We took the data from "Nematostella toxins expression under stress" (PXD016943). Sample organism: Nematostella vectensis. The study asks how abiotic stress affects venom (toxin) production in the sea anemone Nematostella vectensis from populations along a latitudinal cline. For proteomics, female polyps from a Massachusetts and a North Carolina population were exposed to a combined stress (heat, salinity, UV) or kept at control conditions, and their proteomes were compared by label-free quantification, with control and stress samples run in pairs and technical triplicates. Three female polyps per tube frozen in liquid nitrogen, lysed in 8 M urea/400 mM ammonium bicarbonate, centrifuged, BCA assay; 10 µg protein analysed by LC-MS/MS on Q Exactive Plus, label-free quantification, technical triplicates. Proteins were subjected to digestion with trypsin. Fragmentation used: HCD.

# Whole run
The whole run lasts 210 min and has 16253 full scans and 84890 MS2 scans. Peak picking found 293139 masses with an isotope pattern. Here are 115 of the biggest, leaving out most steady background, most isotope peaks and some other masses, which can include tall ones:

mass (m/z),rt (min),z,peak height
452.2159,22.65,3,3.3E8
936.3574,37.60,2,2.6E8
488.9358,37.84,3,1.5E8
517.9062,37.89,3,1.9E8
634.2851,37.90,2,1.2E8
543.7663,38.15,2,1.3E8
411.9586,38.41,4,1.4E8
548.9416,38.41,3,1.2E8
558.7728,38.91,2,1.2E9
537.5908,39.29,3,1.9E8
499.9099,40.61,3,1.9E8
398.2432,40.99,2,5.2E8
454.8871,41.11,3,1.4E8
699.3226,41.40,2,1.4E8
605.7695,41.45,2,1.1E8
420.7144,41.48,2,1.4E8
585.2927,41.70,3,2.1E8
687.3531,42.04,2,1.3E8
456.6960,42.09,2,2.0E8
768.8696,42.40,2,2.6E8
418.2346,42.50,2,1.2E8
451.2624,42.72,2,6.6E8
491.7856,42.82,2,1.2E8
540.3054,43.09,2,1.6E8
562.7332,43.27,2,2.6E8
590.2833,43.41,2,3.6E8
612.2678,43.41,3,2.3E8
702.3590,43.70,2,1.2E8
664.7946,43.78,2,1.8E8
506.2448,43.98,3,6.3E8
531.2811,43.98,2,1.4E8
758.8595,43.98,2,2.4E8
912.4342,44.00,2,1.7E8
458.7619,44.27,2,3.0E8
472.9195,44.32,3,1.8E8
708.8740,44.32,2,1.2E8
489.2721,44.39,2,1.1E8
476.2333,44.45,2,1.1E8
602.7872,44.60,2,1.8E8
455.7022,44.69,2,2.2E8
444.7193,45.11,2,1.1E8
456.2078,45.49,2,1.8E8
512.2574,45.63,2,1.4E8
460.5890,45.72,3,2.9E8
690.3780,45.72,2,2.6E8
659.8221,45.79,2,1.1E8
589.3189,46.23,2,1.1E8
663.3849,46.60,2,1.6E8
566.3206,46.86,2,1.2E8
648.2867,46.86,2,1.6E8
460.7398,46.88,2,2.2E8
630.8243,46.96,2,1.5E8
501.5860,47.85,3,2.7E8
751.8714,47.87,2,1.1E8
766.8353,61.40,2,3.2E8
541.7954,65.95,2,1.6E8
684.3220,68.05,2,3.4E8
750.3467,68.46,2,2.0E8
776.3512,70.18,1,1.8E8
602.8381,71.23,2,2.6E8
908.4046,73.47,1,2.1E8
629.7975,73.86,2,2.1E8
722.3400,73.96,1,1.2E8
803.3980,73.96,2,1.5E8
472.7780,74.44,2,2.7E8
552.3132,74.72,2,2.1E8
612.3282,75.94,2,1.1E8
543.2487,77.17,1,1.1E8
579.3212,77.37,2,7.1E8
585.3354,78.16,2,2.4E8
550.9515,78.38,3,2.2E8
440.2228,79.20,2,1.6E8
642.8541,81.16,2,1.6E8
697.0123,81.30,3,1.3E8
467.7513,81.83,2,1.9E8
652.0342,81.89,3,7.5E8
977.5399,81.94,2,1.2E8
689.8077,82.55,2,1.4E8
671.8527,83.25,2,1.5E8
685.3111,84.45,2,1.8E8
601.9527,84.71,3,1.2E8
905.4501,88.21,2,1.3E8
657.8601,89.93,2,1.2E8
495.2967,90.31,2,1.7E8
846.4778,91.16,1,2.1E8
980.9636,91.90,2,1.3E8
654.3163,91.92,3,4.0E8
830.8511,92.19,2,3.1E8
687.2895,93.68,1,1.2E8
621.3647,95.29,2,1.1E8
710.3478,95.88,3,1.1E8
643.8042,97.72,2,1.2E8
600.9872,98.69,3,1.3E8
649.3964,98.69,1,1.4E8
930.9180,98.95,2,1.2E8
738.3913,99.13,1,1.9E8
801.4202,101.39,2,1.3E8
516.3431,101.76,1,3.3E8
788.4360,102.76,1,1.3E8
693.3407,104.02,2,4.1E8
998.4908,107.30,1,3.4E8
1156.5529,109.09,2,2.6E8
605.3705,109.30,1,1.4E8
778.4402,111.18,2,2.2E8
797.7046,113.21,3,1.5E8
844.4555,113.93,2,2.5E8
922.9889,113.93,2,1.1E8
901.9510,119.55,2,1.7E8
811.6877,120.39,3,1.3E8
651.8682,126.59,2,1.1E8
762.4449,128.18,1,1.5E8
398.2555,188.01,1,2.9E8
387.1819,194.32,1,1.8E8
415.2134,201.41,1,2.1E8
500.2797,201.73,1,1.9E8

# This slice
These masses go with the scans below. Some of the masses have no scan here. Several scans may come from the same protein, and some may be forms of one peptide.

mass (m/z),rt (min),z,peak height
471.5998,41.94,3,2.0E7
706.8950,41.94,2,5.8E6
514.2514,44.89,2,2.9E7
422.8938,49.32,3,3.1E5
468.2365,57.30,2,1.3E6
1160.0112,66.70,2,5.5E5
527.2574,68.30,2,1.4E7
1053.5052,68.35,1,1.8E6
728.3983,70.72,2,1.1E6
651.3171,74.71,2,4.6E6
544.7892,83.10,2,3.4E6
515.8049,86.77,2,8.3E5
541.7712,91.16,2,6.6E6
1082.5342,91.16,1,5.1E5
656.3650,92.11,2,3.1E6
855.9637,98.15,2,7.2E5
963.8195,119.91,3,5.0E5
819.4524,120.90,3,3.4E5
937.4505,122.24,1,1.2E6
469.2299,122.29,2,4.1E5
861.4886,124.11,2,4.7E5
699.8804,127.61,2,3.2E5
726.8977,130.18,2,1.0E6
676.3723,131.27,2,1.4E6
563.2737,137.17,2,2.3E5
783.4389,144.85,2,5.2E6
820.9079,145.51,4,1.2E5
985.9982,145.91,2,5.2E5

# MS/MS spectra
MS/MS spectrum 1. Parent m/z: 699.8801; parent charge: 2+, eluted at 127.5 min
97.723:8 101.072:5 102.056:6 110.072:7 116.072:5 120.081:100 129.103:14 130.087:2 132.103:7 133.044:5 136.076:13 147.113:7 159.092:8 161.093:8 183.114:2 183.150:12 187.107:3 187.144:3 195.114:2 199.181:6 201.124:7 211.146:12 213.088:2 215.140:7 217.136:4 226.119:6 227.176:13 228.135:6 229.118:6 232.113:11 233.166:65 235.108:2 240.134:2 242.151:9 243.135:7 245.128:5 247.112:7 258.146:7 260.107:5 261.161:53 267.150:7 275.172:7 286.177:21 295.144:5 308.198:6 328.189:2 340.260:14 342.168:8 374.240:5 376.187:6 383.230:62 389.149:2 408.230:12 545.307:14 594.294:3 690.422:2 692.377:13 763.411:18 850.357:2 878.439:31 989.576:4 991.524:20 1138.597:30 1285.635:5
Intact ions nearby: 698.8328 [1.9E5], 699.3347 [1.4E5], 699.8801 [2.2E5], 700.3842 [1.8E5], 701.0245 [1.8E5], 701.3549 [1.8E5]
Candidate peptides:
1. IFFLDAFGNVQK	firm
From: Thioredoxin domain-containing protein 12 (NEMVEDRAFT_v1g163663, A7RX19)
Matched peaks:
y(1)	147.113
y(2)	275.172
y(3)	374.240
y(5)	545.307
y(6)	692.377
y(7)	763.411
y(8)	878.439
y(9)	991.524
y(10)	1138.597
b(2)	261.161
b(3)	408.230
y(1)-H2O	129.103
y(1)-NH3	130.087
y(2)-NH3	258.146
a(2)	233.166
internal-LD-CO	201.124
internal-VQ	228.135
internal-LD	229.118
internal-FF-CO	267.150
internal-FF	295.144
internal-FLD	376.187
imm. Q	101.072
imm. F	120.081

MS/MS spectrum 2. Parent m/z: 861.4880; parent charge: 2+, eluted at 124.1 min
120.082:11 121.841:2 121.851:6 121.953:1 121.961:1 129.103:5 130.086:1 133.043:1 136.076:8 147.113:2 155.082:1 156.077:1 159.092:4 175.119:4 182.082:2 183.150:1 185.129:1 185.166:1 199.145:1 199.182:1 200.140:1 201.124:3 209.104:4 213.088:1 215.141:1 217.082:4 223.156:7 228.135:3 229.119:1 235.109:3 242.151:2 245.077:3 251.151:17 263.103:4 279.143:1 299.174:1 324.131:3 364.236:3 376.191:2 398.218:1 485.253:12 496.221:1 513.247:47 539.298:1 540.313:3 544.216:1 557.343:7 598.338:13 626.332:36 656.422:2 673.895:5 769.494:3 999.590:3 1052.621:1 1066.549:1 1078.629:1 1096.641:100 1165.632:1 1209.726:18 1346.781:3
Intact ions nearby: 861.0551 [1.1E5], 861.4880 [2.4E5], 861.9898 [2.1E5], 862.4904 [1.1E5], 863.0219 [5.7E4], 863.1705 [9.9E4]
Candidate peptides:
1. DFLHLPTEIVPATLR	firm
From: Plectin/eS10 N-terminal domain-containing protein (NEMVEDRAFT_v1g239161, A7RLM9)
Matched peaks:
y(1)	175.119
y(5)	557.343
y(7)	769.494
y(9)	999.590
y(10)	1096.641
y(11)	1209.726
y(12)	1346.781
y(12)++	673.895
b(2)	263.103
b(3)	376.191
b(4)	513.247
b(5)	626.332
b(9)	1066.549
b(10)	1165.632
y(5)-NH3	540.313
y(10)-H2O	1078.629
a(2)	235.109
a(4)	485.253
a(5)	598.338
internal-TL	215.141
internal-LH-CO	223.156
internal-LH	251.151
internal-LHL	364.236
internal-FLH	398.218
imm. F	120.082

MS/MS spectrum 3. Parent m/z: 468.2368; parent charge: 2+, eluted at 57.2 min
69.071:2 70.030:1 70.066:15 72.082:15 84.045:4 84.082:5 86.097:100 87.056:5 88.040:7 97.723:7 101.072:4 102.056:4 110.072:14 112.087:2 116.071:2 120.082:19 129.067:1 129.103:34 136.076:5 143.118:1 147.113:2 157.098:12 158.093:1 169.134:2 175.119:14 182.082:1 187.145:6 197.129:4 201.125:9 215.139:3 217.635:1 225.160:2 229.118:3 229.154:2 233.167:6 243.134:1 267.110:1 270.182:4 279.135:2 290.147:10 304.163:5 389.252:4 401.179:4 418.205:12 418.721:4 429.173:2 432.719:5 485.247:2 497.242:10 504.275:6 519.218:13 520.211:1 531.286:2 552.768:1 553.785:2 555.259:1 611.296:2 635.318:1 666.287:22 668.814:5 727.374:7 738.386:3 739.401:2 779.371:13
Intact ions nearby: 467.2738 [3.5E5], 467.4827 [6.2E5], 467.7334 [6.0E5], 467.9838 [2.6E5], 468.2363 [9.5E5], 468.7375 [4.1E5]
Candidate peptides:
1. GVLFNDDR	firm
From: Costars family protein v1g158749 (v1g158749, A7RHL5)
Matched peaks:
y(1)	175.119
y(2)	290.147
y(4)	519.218
y(5)	666.287
y(6)	779.371
b(2)	157.098
b(3)	270.182
y(1)-NH3	158.093
a(2)	129.103
imm. V	72.082
imm. L/I	86.097
imm. N	87.056
imm. D	88.040
imm. R-NH3	112.087
imm. F	120.082

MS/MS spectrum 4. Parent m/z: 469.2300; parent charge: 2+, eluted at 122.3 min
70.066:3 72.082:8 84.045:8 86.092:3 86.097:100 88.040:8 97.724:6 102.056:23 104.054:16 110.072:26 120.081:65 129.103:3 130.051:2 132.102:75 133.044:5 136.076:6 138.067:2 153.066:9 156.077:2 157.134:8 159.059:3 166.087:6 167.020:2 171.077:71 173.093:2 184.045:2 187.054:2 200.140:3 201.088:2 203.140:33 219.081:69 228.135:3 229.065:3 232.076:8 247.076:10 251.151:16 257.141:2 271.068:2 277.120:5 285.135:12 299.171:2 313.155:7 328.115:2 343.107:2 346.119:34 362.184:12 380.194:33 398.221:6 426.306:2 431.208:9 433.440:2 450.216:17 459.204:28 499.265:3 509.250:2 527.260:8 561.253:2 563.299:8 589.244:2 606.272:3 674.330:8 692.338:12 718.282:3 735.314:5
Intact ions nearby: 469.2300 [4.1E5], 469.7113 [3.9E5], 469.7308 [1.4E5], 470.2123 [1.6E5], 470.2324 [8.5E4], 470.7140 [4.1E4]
Candidate peptides:
1. C[Carbamidomethyl]ANIFEAL	firm
From: Costars family protein v1g158749 (v1g158749, A7RHL5)
Matched peaks:
y(1)	132.102
y(2)	203.140
b(2)	232.076
b(3)	346.119
b(4)	459.204
b(5)	606.272
b(6)	735.314
b(5)-NH3	589.244
a(1)	133.044
a(4)	431.208
internal-EA-CO	173.093
internal-NI-CO	200.140
internal-EA	201.088
internal-NI	228.135
internal-FE	277.120
internal-ANI	299.171
imm. E-H2O	84.045
imm. L/I	86.097
imm. E	102.056
imm. F	120.081

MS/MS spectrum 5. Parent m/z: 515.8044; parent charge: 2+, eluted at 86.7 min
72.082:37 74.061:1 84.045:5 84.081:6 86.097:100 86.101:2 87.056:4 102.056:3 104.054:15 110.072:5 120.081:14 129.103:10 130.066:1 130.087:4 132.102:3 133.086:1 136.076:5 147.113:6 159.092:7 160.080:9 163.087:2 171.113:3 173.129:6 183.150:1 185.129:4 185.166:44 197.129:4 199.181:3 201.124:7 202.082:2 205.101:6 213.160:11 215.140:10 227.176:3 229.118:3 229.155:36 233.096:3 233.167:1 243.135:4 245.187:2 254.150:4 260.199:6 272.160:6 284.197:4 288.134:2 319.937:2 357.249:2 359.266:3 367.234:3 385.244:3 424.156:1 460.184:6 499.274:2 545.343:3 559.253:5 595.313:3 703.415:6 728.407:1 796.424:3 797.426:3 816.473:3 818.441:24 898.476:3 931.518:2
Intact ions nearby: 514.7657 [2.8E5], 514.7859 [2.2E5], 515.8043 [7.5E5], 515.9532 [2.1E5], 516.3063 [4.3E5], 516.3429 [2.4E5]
Candidate peptides:
1. VIDSAWVIK	firm
From: Purple acid phosphatase (NEMVEDRAFT_v1g185711, A7S4Y2)
Matched peaks:
y(1)	147.113
y(2)	260.199
y(3)	359.266
y(4)	545.343
y(6)	703.415
y(7)	818.441
y(8)	931.518
b(2)	213.160
y(1)-H2O	129.103
y(1)-NH3	130.087
a(2)	185.166
internal-ID-CO	201.124
internal-ID	229.118
internal-DSAW	460.184
imm. V	72.082
imm. K-NH3	84.081
imm. L/I	86.097
imm. W	159.092

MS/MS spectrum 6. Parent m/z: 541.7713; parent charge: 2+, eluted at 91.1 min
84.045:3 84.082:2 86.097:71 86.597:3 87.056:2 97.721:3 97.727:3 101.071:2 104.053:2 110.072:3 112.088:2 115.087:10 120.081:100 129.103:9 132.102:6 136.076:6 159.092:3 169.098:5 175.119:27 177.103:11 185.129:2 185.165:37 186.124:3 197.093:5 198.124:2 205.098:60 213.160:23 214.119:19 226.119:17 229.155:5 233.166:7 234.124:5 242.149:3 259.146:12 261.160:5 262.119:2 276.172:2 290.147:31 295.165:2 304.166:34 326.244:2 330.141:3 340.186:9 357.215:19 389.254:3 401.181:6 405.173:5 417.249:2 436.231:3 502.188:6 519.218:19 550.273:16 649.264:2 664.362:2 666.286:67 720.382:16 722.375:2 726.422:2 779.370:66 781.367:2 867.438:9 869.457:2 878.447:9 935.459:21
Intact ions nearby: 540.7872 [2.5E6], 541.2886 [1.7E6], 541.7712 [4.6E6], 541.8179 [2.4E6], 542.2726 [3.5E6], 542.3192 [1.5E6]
Relative to scan 3, this peptide measures about 147.07 Da heavier. Recurring here: that scan's y(1), y(2), y(4), y(5) and y(6). Moved by the same mass: that scan's b(2) to 304.166 (b(3) here), b(3) to 417.249 (b(4) here).
Candidate peptides:
1. FGVLFNDDR	firm
From: Costars family protein v1g158749 (v1g158749, A7RHL5)
Matched peaks:
y(1)	175.119
y(2)	290.147
y(3)	405.173
y(4)	519.218
y(5)	666.286
y(6)	779.370
y(7)	878.447
y(8)	935.459
b(2)	205.098
b(3)	304.166
b(4)	417.249
y(4)-NH3	502.188
y(5)-NH3	649.264
a(2)	177.103
a(3)	276.172
a(4)	389.254
internal-VL-CO	185.165
internal-VL	213.160
internal-LF-CO	233.166
internal-FN-CO	234.124
internal-LF	261.160
internal-FN	262.119
imm. L/I	86.097
imm. N	87.056
imm. R-NH3	112.088
imm. F	120.081

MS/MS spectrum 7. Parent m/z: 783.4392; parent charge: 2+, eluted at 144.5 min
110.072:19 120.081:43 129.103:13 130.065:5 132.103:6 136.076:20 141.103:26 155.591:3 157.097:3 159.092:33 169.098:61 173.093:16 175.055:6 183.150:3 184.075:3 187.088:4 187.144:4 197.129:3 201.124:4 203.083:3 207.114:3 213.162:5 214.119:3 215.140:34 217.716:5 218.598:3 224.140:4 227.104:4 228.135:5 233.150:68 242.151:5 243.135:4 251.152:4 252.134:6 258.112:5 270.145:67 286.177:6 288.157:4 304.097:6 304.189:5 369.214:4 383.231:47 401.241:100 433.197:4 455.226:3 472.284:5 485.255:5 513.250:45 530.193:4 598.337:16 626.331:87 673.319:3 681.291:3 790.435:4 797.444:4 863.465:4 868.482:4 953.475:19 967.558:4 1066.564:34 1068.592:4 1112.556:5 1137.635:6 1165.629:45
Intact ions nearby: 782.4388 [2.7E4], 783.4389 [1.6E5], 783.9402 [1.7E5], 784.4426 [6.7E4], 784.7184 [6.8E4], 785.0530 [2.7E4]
Relative to scan 2, this peptide measures about 156.10 Da lighter. Recurring here: scan 2's b(4), b(5), b(9) and b(10). Shifted by that mass: that scan's y(5) to 401.241 (y(4) here).
Candidate peptides:
1. DFLHLPTEIVPATL	firm
From: Plectin/eS10 N-terminal domain-containing protein (NEMVEDRAFT_v1g239161, A7RLM9)
Matched peaks:
y(1)	132.103
y(2)	233.150
y(3)	304.189
y(4)	401.241
b(4)	513.250
b(5)	626.331
b(8)	953.475
b(9)	1066.564
b(10)	1165.629
y(2)-H2O	215.140
y(3)-H2O	286.177
y(4)-H2O	383.231
a(4)	485.255
a(5)	598.337
a(10)	1137.635
internal-PA-CO	141.103
internal-PA	169.098
internal-AT	173.093
internal-VP	197.129
internal-IV	213.162
internal-EI	243.135
internal-LH	251.152
internal-PAT-H2O	252.134
internal-PAT	270.145
internal-VPAT	369.214
imm. H	110.072
imm. F	120.081

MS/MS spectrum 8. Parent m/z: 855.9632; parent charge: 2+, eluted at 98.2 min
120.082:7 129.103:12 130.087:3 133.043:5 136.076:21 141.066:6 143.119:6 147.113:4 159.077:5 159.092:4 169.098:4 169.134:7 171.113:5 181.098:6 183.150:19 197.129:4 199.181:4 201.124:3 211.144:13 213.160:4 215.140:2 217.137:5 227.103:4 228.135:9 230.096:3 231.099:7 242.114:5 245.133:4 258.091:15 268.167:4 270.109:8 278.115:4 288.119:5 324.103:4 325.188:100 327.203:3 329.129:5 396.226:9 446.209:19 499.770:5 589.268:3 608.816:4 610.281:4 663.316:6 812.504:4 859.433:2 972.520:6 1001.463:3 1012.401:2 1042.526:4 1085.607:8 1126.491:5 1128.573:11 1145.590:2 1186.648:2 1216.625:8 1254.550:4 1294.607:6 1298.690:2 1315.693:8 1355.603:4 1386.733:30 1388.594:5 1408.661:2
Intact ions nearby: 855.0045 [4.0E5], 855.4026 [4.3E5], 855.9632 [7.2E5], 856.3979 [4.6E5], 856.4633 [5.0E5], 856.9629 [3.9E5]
Candidate peptides: no reliable match

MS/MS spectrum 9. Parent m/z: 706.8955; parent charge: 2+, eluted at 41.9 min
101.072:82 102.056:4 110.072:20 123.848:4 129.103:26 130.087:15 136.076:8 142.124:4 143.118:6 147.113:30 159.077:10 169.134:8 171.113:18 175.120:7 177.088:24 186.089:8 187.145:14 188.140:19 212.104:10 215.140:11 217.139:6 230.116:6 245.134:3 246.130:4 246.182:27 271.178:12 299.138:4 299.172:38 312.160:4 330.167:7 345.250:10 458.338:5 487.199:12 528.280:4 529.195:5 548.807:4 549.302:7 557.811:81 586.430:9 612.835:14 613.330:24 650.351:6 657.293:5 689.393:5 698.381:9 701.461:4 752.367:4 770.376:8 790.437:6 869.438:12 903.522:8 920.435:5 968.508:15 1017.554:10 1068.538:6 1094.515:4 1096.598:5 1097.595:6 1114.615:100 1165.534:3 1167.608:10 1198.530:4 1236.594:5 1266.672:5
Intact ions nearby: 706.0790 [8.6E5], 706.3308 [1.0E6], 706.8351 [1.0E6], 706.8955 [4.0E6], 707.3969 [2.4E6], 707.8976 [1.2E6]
Candidate peptides:
1. LGQPNSDDKIVVK	firm
From: Costars family protein v1g158749 (v1g158749, A7RHL5)
Matched peaks:
y(1)	147.113
y(2)	246.182
y(3)	345.250
y(4)	458.338
y(5)	586.430
y(6)	701.461
y(8)	903.522
y(9)	1017.554
y(10)	1114.615
y(10)++	557.811
y(12)++	650.351
b(2)	171.113
b(3)	299.172
b(10)	1068.538
b(11)	1167.608
b(12)	1266.672
y(1)-H2O	129.103
y(1)-NH3	130.087
y(10)-H2O	1096.598
y(10)-NH3	1097.595
y(10)-H2O++	548.807
y(10)-NH3++	549.302
y(11)-H2O++	612.835
y(11)-NH3++	613.330
a(2)	143.118
a(3)	271.178
precursor-NH3++	698.381
internal-GQ	186.089
internal-PN	212.104
internal-PNS	299.138
internal-PNSDD	529.195
imm. Q	101.072

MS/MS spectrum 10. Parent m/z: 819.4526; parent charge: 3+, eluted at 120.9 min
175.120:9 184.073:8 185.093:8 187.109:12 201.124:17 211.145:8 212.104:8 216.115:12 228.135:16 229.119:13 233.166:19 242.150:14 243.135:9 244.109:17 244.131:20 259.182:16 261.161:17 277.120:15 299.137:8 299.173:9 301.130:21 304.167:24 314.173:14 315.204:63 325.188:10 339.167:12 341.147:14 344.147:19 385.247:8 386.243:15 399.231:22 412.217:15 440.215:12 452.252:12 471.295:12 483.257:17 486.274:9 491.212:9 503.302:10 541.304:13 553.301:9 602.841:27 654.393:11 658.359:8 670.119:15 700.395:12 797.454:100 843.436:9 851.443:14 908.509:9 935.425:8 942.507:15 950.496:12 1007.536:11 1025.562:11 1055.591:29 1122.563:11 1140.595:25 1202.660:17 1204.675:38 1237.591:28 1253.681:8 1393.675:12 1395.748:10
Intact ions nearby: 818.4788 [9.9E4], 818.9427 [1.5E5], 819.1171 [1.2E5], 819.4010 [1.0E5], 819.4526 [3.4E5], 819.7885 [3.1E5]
Candidate peptides: unknown

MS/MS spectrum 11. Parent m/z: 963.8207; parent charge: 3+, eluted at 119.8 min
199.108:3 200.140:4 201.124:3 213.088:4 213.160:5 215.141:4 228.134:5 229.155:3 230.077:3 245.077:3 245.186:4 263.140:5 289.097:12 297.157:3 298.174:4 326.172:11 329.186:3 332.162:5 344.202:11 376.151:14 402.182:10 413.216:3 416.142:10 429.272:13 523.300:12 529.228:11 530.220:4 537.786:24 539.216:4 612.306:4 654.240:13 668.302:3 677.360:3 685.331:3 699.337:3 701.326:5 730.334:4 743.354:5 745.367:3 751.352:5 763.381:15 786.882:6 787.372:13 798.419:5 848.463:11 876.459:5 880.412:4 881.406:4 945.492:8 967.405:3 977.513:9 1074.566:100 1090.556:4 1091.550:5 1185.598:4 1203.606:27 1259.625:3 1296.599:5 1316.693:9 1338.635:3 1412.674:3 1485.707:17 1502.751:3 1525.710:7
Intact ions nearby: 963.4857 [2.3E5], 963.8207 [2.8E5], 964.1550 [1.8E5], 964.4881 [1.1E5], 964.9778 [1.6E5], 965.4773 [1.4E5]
Candidate peptides: no reliable match

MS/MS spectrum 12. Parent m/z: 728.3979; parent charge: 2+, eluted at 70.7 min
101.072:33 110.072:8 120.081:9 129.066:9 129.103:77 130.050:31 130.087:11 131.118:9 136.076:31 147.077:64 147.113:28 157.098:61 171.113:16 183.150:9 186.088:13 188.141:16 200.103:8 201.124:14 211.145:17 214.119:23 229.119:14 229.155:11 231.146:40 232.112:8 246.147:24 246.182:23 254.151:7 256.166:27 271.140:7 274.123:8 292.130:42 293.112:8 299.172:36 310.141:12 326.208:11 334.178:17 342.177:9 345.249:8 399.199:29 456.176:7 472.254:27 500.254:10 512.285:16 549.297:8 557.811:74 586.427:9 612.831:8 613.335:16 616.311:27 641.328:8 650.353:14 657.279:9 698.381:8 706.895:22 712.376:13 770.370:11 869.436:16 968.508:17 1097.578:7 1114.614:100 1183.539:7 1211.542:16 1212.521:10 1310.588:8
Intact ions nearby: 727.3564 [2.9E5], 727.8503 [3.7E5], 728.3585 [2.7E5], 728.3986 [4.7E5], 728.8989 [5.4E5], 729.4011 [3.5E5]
Relative to scan 9, the neutral mass is about 43.00 Da heavier. Shared peaks include scan 9's y(1), y(2), y(3), y(5), y(10), y(10)++ and y(12)++. Moved by the same mass: that scan's b(2) to 214.119, b(3) to 342.177.
Candidate peptides:
1. [Carbamyl]-LGQPNSDDKIVVK	good
From: Costars family protein v1g158749 (v1g158749, A7RHL5)
Matched peaks:
y(1)	147.113
y(2)	246.182
y(3)	345.249
y(5)	586.427
y(10)	1114.614
y(10)++	557.811
y(12)++	650.353
b(1)	157.098
b(2)	214.119
b(3)	342.177
y(1)-NH3	130.087
y(2)-NH3	229.155
y(10)-NH3	1097.578
y(10)-NH3++	549.297
y(11)-H2O++	612.831
a(1)	129.103
imm. Q	101.072

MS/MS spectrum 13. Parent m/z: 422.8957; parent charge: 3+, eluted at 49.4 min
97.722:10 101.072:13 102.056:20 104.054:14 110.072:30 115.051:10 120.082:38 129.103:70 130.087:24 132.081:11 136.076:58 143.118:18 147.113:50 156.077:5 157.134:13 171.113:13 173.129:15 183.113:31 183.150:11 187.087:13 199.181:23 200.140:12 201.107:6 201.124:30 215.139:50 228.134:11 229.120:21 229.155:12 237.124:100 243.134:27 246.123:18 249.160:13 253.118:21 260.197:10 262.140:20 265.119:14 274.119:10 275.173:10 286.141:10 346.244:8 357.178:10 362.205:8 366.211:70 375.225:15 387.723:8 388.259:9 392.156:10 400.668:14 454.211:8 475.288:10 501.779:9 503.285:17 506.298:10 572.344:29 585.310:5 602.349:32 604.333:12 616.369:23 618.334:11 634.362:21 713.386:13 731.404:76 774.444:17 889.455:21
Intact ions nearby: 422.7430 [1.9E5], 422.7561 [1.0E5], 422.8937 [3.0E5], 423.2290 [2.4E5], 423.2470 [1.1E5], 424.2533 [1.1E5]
Candidate peptides:
1. TYLDGLEEAKK	firm
From: Thioredoxin domain-containing protein 12 (NEMVEDRAFT_v1g163663, A7RX19)
Matched peaks:
y(1)	147.113
y(3)	346.244
y(4)	475.288
y(5)	604.333
y(7)	774.444
y(7)++	387.723
y(9)++	501.779
b(2)	265.119
y(1)-H2O	129.103
y(1)-NH3	130.087
a(2)	237.124
internal-LDG	286.141
imm. E	102.056
imm. Y	136.076

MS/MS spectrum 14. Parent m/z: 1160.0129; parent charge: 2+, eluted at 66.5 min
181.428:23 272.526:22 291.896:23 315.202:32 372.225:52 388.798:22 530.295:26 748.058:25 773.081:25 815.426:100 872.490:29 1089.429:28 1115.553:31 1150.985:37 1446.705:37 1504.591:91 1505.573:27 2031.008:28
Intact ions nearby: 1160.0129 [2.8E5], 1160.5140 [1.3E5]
Candidate peptides:
1. [Acetyl]-ADEDRMDVDDTAQPSTSAGPAK	good
From: RING-type domain-containing protein (NEMVEDRAFT_v1g169697, A7SEK8)
Matched peaks:
y(3)	315.202
y(4)	372.225
y(6)	530.295
y(9)	815.426
y(12)	1115.553
b(9)	1089.429
b(13)	1504.591
precursor-H2O++	1150.985

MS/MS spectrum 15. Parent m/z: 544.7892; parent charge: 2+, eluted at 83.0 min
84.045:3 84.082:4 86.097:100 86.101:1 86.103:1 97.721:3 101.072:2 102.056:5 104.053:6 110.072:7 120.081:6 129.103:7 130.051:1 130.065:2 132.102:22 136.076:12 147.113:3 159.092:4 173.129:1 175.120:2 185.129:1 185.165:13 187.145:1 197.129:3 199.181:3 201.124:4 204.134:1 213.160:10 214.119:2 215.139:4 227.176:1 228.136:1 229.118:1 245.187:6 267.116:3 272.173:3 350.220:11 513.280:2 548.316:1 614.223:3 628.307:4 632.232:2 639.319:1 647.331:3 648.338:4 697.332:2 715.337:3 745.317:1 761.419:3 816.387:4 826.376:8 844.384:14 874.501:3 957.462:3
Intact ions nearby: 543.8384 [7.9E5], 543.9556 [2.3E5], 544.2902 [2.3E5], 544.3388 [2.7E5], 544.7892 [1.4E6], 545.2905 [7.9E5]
Candidate peptides:
1. IVHYDSELL	firm
From: Costars family protein v1g158749 (v1g158749, A7RHL5)
Matched peaks:
y(1)	132.102
y(2)	245.187
b(2)	213.160
b(3)	350.220
b(4)	513.280
b(5)	628.307
b(6)	715.337
b(7)	844.384
b(8)	957.462
y(2)-H2O	227.176
b(6)-H2O	697.332
b(7)-H2O	826.376
a(2)	185.165
a(7)	816.387
imm. E-H2O	84.045
imm. L/I	86.097
imm. E	102.056
imm. H	110.072
imm. Y	136.076

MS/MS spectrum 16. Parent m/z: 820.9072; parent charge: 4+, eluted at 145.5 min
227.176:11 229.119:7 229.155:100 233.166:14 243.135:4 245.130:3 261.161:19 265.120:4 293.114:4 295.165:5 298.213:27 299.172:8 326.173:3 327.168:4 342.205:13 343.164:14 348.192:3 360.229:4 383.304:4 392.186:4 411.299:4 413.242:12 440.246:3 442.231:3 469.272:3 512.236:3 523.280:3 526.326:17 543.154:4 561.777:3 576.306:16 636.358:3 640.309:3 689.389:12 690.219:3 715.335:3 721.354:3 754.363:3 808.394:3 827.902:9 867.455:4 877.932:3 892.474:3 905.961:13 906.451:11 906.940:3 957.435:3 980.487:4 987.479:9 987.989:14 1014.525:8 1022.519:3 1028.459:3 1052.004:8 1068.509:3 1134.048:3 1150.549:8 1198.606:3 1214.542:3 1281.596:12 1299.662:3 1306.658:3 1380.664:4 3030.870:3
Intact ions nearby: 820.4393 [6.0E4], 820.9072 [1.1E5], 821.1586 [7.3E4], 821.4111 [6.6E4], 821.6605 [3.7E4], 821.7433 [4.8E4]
Candidate peptides:
1. NKPGLEDLFYEYGVDVLLWAHEHSYER isolated at M+1	good
From: Purple acid phosphatase (NEMVEDRAFT_v1g185711, A7S4Y2)
Matched peaks:
y(7)	957.435
y(8)	1028.459
y(9)	1214.542
y(13)++	827.902
y(15)++	905.961
y(16)++	987.479
y(17)++	1052.004
b(7)	754.363
b(8)	867.455
b(9)	1014.525
y(16)++ iso1	987.989

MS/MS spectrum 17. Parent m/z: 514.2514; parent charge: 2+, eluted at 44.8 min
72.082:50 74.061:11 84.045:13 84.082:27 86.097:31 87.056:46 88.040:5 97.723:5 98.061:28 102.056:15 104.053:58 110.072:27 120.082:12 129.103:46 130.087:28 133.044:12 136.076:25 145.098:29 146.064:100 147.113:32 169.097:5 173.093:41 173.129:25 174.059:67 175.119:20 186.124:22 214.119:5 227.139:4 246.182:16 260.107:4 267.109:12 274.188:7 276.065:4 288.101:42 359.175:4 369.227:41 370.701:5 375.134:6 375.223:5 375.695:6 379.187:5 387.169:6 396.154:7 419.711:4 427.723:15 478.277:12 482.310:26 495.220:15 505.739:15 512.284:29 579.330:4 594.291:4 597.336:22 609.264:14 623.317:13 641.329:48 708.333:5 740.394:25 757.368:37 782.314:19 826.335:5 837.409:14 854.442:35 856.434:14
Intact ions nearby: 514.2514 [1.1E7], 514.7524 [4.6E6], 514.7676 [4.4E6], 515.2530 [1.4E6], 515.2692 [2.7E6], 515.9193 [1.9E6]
Candidate peptides:
1. [Acetyl]-MNVEHEVK	firm
From: Costars family protein v1g158749 (v1g158749, A7RHL5)
Matched peaks:
y(1)	147.113
y(2)	246.182
y(3)	375.223
y(4)	512.284
y(5)	641.329
y(6)	740.394
y(6)++	370.701
y(7)	854.442
y(7)++	427.723
b(1)	174.059
b(2)	288.101
b(3)	387.169
b(6)	782.314
y(1)-H2O	129.103
y(1)-NH3	130.087
y(5)-H2O	623.317
y(7)-NH3	837.409
a(1)	146.064
a(2)	260.107
a(3)	359.175
precursor-NH3++	505.739
internal-NV-CO	186.124
internal-NV	214.119
internal-EH	267.109
internal-EHE	396.154
internal-VEHE	495.220
imm. V	72.082
imm. E-H2O	84.045
imm. K-NH3	84.082
imm. N	87.056
imm. E	102.056
imm. M	104.053
imm. H	110.072
Probably co-isolated: TAVC[Carbamidomethyl]DIPPR [z=2] - b(2) 173.093, y(1) 175.119, y(3) 369.227, y(4) 482.310, y(5) 597.336, y(6) 757.368, y(7) 856.434

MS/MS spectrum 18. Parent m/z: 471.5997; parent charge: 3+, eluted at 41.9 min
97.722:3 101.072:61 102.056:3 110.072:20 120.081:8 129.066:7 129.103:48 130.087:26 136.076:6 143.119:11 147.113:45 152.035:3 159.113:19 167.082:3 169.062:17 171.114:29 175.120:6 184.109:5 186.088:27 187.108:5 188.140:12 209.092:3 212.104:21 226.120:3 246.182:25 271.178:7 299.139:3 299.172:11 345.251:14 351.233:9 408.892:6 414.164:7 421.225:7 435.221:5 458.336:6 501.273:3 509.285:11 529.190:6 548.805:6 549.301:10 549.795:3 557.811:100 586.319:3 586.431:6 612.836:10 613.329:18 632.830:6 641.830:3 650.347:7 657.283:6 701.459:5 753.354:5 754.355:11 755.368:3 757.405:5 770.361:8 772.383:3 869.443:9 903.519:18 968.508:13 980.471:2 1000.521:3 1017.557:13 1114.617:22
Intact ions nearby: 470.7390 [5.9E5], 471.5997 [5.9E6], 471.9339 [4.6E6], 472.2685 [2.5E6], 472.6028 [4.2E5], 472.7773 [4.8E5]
Same neutral mass as scan 9, in a different charge state and at about the same time. The peaks in common include scan 9's y(4), y(5), y(6), y(8), y(9), y(10), y(10)++ and y(12)++.
Candidate peptides:
1. LGQPNSDDKIVVK	firm
From: Costars family protein v1g158749 (v1g158749, A7RHL5)
Matched peaks:
y(1)	147.113
y(2)	246.182
y(3)	345.251
y(4)	458.336
y(5)	586.431
y(6)	701.459
y(6)++	351.233
y(8)	903.519
y(9)	1017.557
y(9)++	509.285
y(10)	1114.617
y(10)++	557.811
y(12)++	650.347
b(2)	171.114
b(3)	299.172
y(1)-H2O	129.103
y(1)-NH3	130.087
y(10)-H2O++	548.805
y(10)-NH3++	549.301
y(11)-H2O++	612.836
y(11)-NH3++	613.329
a(2)	143.119
a(3)	271.178
internal-PN-CO	184.109
internal-GQ	186.088
internal-PN	212.104
internal-QP	226.120
internal-PNSD	414.164
internal-PNSDD	529.190
internal-PNSDDK	657.283
imm. Q	101.072

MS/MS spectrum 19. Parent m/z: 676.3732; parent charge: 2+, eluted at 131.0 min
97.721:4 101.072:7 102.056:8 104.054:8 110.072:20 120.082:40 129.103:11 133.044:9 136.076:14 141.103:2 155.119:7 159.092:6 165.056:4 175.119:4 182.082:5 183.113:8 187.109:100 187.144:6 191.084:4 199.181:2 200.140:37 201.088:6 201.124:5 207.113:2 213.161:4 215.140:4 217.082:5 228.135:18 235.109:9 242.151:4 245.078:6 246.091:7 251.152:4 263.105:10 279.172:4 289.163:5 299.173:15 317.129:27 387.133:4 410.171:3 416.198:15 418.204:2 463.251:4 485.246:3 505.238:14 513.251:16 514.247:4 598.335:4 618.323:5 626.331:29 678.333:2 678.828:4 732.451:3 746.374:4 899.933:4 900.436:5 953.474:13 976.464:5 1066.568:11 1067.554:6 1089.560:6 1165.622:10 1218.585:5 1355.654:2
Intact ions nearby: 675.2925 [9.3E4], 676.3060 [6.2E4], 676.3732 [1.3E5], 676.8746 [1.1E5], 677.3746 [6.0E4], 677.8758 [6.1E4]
Relative to scan 7, this peptide measures about 214.13 Da lighter. The peaks in common include that scan's b(4), b(5), b(8), b(9) and b(10). Moved by the same mass: scan 7's y(4) to 187.109 (y(2) here).
Candidate peptides:
1. DFLHLPTEIVPA	firm
From: Plectin/eS10 N-terminal domain-containing protein (NEMVEDRAFT_v1g239161, A7RLM9)
Matched peaks:
y(2)	187.109
b(2)	263.105
b(4)	513.251
b(5)	626.331
b(8)	953.474
b(9)	1066.568
b(10)	1165.622
a(2)	235.109
a(5)	598.335
internal-IV	213.161
internal-LH	251.152
imm. E	102.056
imm. H	110.072
imm. F	120.082

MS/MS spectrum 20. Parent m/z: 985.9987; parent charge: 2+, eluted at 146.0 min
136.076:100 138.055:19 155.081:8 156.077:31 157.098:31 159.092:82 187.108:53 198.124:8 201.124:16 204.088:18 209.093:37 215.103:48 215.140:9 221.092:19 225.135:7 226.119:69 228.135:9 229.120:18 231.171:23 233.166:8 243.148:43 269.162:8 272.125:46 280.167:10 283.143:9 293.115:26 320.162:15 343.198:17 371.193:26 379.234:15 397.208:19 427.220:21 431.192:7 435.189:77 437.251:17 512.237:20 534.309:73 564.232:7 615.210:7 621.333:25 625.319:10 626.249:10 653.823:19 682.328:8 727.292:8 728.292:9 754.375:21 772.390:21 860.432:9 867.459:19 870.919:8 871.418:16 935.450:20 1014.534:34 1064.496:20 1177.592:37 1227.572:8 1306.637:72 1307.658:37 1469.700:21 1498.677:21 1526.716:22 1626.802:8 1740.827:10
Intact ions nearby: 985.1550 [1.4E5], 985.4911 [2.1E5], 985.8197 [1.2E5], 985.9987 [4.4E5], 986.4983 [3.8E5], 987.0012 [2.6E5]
Candidate peptides:
1. NKPGLEDLFYEYGVDVL	firm
From: Purple acid phosphatase (NEMVEDRAFT_v1g185711, A7S4Y2)
Matched peaks:
y(2)	231.171
b(2)	243.148
b(7)	754.375
b(8)	867.459
b(9)	1014.534
b(10)	1177.592
b(11)	1306.637
b(11)++	653.823
b(12)	1469.700
b(13)	1526.716
b(15)	1740.827
b(15)++	870.919
b(2)-H2O	225.135
b(2)-NH3	226.119
b(6)-H2O	621.333
internal-GVD	272.125
internal-YGV	320.162
internal-GVDV	371.193
internal-PGLE	397.208
internal-YGVD	435.189
internal-PGLED	512.237
internal-PGLEDL	625.319
imm. Y	136.076
b(15)++ iso1	871.418

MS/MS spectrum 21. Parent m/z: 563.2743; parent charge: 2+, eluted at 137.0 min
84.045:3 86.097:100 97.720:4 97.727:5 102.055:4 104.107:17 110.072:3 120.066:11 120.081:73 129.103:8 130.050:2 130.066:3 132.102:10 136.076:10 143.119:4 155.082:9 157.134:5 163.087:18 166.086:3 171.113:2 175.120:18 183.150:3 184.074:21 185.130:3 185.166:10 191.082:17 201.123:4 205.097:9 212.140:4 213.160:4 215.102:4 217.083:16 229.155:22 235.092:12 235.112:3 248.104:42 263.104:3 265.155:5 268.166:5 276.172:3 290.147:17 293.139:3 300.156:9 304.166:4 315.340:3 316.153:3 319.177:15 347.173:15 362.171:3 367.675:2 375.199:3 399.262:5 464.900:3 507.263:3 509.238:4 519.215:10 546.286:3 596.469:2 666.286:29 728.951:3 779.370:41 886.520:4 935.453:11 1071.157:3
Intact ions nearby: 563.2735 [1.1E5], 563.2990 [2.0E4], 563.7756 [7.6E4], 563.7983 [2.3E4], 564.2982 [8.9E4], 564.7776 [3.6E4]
Compared with scan 6, the neutral mass is about 43.01 Da heavier. Shared peaks include that scan's y(1), y(2), y(4), y(5), y(6) and y(8). Moved by the same mass: that scan's b(2) to 248.104, b(3) to 347.173.
Candidate peptides:
1. [Carbamyl]-FGVLFNDDR	good
From: Costars family protein v1g158749 (v1g158749, A7RHL5)
Matched peaks:
y(1)	175.120
y(2)	290.147
y(4)	519.215
y(5)	666.286
y(6)	779.370
y(8)	935.453
b(1)	191.082
b(2)	248.104
b(3)	347.173
a(1)	163.087
a(3)	319.177
internal-VL-CO	185.166
internal-VL	213.160
imm. L/I	86.097
imm. F	120.081

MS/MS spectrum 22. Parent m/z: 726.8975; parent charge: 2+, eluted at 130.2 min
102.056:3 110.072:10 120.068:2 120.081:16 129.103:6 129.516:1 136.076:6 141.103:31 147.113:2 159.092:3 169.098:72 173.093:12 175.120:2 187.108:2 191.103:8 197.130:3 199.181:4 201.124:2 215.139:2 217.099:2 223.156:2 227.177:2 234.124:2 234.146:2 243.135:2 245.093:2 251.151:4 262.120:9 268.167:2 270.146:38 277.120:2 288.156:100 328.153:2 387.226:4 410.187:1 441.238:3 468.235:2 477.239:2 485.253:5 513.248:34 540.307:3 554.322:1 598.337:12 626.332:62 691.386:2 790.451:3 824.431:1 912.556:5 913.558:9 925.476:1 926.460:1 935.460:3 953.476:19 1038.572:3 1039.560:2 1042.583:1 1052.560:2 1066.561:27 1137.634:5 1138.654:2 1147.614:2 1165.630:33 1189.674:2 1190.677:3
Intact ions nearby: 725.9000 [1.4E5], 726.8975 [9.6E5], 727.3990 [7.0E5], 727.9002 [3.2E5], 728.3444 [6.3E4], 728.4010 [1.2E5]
Relative to scan 19, the neutral mass is about 101.05 Da heavier. Recurring here: that scan's b(4), b(5), b(8), b(9) and b(10). Moved by the same mass: scan 19's y(2) to 288.156 (y(3) here).
Candidate peptides:
1. DFLHLPTEIVPAT	firm
From: Plectin/eS10 N-terminal domain-containing protein (NEMVEDRAFT_v1g239161, A7RLM9)
Matched peaks:
y(1)	120.068
y(2)	191.103
y(3)	288.156
y(4)	387.226
y(11)	1190.677
b(4)	513.248
b(5)	626.332
b(7)	824.431
b(8)	953.476
b(8)++	477.239
b(9)	1066.561
b(10)	1165.630
y(1)-H2O	102.056
y(2)-H2O	173.093
y(3)-H2O	270.146
b(2)-H2O	245.093
b(8)-H2O	935.460
b(8)-H2O++	468.235
b(10)-H2O	1147.614
a(4)	485.253
a(5)	598.337
a(8)	925.476
a(9)	1038.572
a(10)	1137.634
internal-PA-CO	141.103
internal-PA	169.098
internal-VP	197.130
internal-EI-CO	215.139
internal-LH-CO	223.156
internal-EI	243.135
internal-LH	251.151
internal-VPA	268.167
internal-PTE	328.153
internal-LPTE	441.238
internal-PTEIV	540.307
imm. H	110.072
imm. F	120.081

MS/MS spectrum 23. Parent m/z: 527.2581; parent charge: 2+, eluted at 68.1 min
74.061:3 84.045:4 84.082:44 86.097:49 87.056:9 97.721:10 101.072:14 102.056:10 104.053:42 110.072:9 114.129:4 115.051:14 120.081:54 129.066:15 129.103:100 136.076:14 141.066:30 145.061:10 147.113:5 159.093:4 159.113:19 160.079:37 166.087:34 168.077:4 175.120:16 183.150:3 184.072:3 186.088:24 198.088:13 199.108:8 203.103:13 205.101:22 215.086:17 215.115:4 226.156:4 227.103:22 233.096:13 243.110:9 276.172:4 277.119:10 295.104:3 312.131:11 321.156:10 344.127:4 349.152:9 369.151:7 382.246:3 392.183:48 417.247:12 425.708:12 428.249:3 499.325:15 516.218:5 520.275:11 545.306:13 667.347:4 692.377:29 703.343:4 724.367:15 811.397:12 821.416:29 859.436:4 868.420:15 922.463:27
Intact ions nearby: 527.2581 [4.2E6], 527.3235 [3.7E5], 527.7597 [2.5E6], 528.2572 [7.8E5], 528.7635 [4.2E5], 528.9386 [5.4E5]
Candidate peptides:
1. GGAGSGFKPEF	firm
From: Plectin/eS10 N-terminal domain-containing protein (NEMVEDRAFT_v1g239161, A7RLM9)
Matched peaks:
y(1)	166.087
y(3)	392.183
y(4)	520.275
y(5)	667.347
y(6)	724.367
y(7)	811.397
y(8)	868.420
b(2)	115.051
b(3)	186.088
b(4)	243.110
y(2)-H2O	277.119
y(8)-H2O++	425.708
b(3)-H2O	168.077
b(5)-H2O	312.131
b(6)-H2O	369.151
b(7)-H2O	516.218
a(2)	87.056
a(4)	215.115
internal-GSGF	349.152
imm. E-H2O	84.045
imm. K-NH3	84.082
imm. E	102.056
imm. F	120.081

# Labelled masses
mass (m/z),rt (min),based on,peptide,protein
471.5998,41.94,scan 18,LGQPNSDDKIVVK,v1g158749
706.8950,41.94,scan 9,LGQPNSDDKIVVK,v1g158749
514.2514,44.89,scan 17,[Acetyl]-MNVEHEVK,v1g158749
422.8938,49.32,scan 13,TYLDGLEEAKK,Thioredoxin domain-containing protein 12 (A7RX19)
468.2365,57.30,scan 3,GVLFNDDR,v1g158749
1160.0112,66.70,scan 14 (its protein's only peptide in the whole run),[Acetyl]-ADEDRMDVDDTAQPSTSAGPAK,RING-type domain-containing protein (A7SEK8) (rests on one peptide)
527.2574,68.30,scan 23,GGAGSGFKPEF,Plectin/eS10 N-terminal domain-containing protein (A7RLM9)
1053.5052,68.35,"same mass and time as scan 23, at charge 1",GGAGSGFKPEF,Plectin/eS10 N-terminal domain-containing protein (A7RLM9)
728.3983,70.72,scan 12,[Carbamyl]-LGQPNSDDKIVVK,v1g158749
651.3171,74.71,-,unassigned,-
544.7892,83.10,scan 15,IVHYDSELL,v1g158749
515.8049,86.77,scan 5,VIDSAWVIK,Purple acid phosphatase (A7S4Y2)
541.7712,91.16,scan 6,FGVLFNDDR,v1g158749
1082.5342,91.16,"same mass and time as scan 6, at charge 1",FGVLFNDDR,v1g158749
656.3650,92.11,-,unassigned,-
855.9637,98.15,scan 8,unassigned,-
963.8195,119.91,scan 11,unassigned,-
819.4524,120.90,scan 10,unassigned,-
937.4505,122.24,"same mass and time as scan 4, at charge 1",C[Carbamidomethyl]ANIFEAL,v1g158749
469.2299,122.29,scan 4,C[Carbamidomethyl]ANIFEAL,v1g158749
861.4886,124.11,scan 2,DFLHLPTEIVPATLR,Plectin/eS10 N-terminal domain-containing protein (A7RLM9)
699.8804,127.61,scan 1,IFFLDAFGNVQK,Thioredoxin domain-containing protein 12 (A7RX19)
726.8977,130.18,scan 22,DFLHLPTEIVPAT,Plectin/eS10 N-terminal domain-containing protein (A7RLM9)
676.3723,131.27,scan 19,DFLHLPTEIVPA,Plectin/eS10 N-terminal domain-containing protein (A7RLM9)
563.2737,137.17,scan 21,[Carbamyl]-FGVLFNDDR,v1g158749
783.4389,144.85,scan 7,DFLHLPTEIVPATL,Plectin/eS10 N-terminal domain-containing protein (A7RLM9)
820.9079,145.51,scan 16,NKPGLEDLFYEYGVDVLLWAHEHSYER isolated at M+1,Purple acid phosphatase (A7S4Y2)
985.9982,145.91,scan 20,NKPGLEDLFYEYGVDVL,Purple acid phosphatase (A7S4Y2)

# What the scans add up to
- Scans 1 and 13: 2 peptides of Thioredoxin domain-containing protein 12 (NEMVEDRAFT_v1g163663, A7RX19). These scans cover residues 44-54 and 117-128 of its 170 residues.
- Scans 2, 7, 19, 22 and 23: 5 peptides of Plectin/eS10 N-terminal domain-containing protein (NEMVEDRAFT_v1g239161, A7RLM9). These scans cover residues 79-93 and 138-148 of its 166 residues.
- Scans 3, 4, 6, 9, 12, 15, 17, 18 and 21: 6 peptides of Costars family protein v1g158749 (v1g158749, A7RHL5). These scans cover residues 1-8, 17-46 and 58-66 of its 82 residues.
- Scans 5, 16 and 20: 3 peptides of Purple acid phosphatase (NEMVEDRAFT_v1g185711, A7S4Y2). These scans cover residues 272-298 and 378-386 of its 402 residues.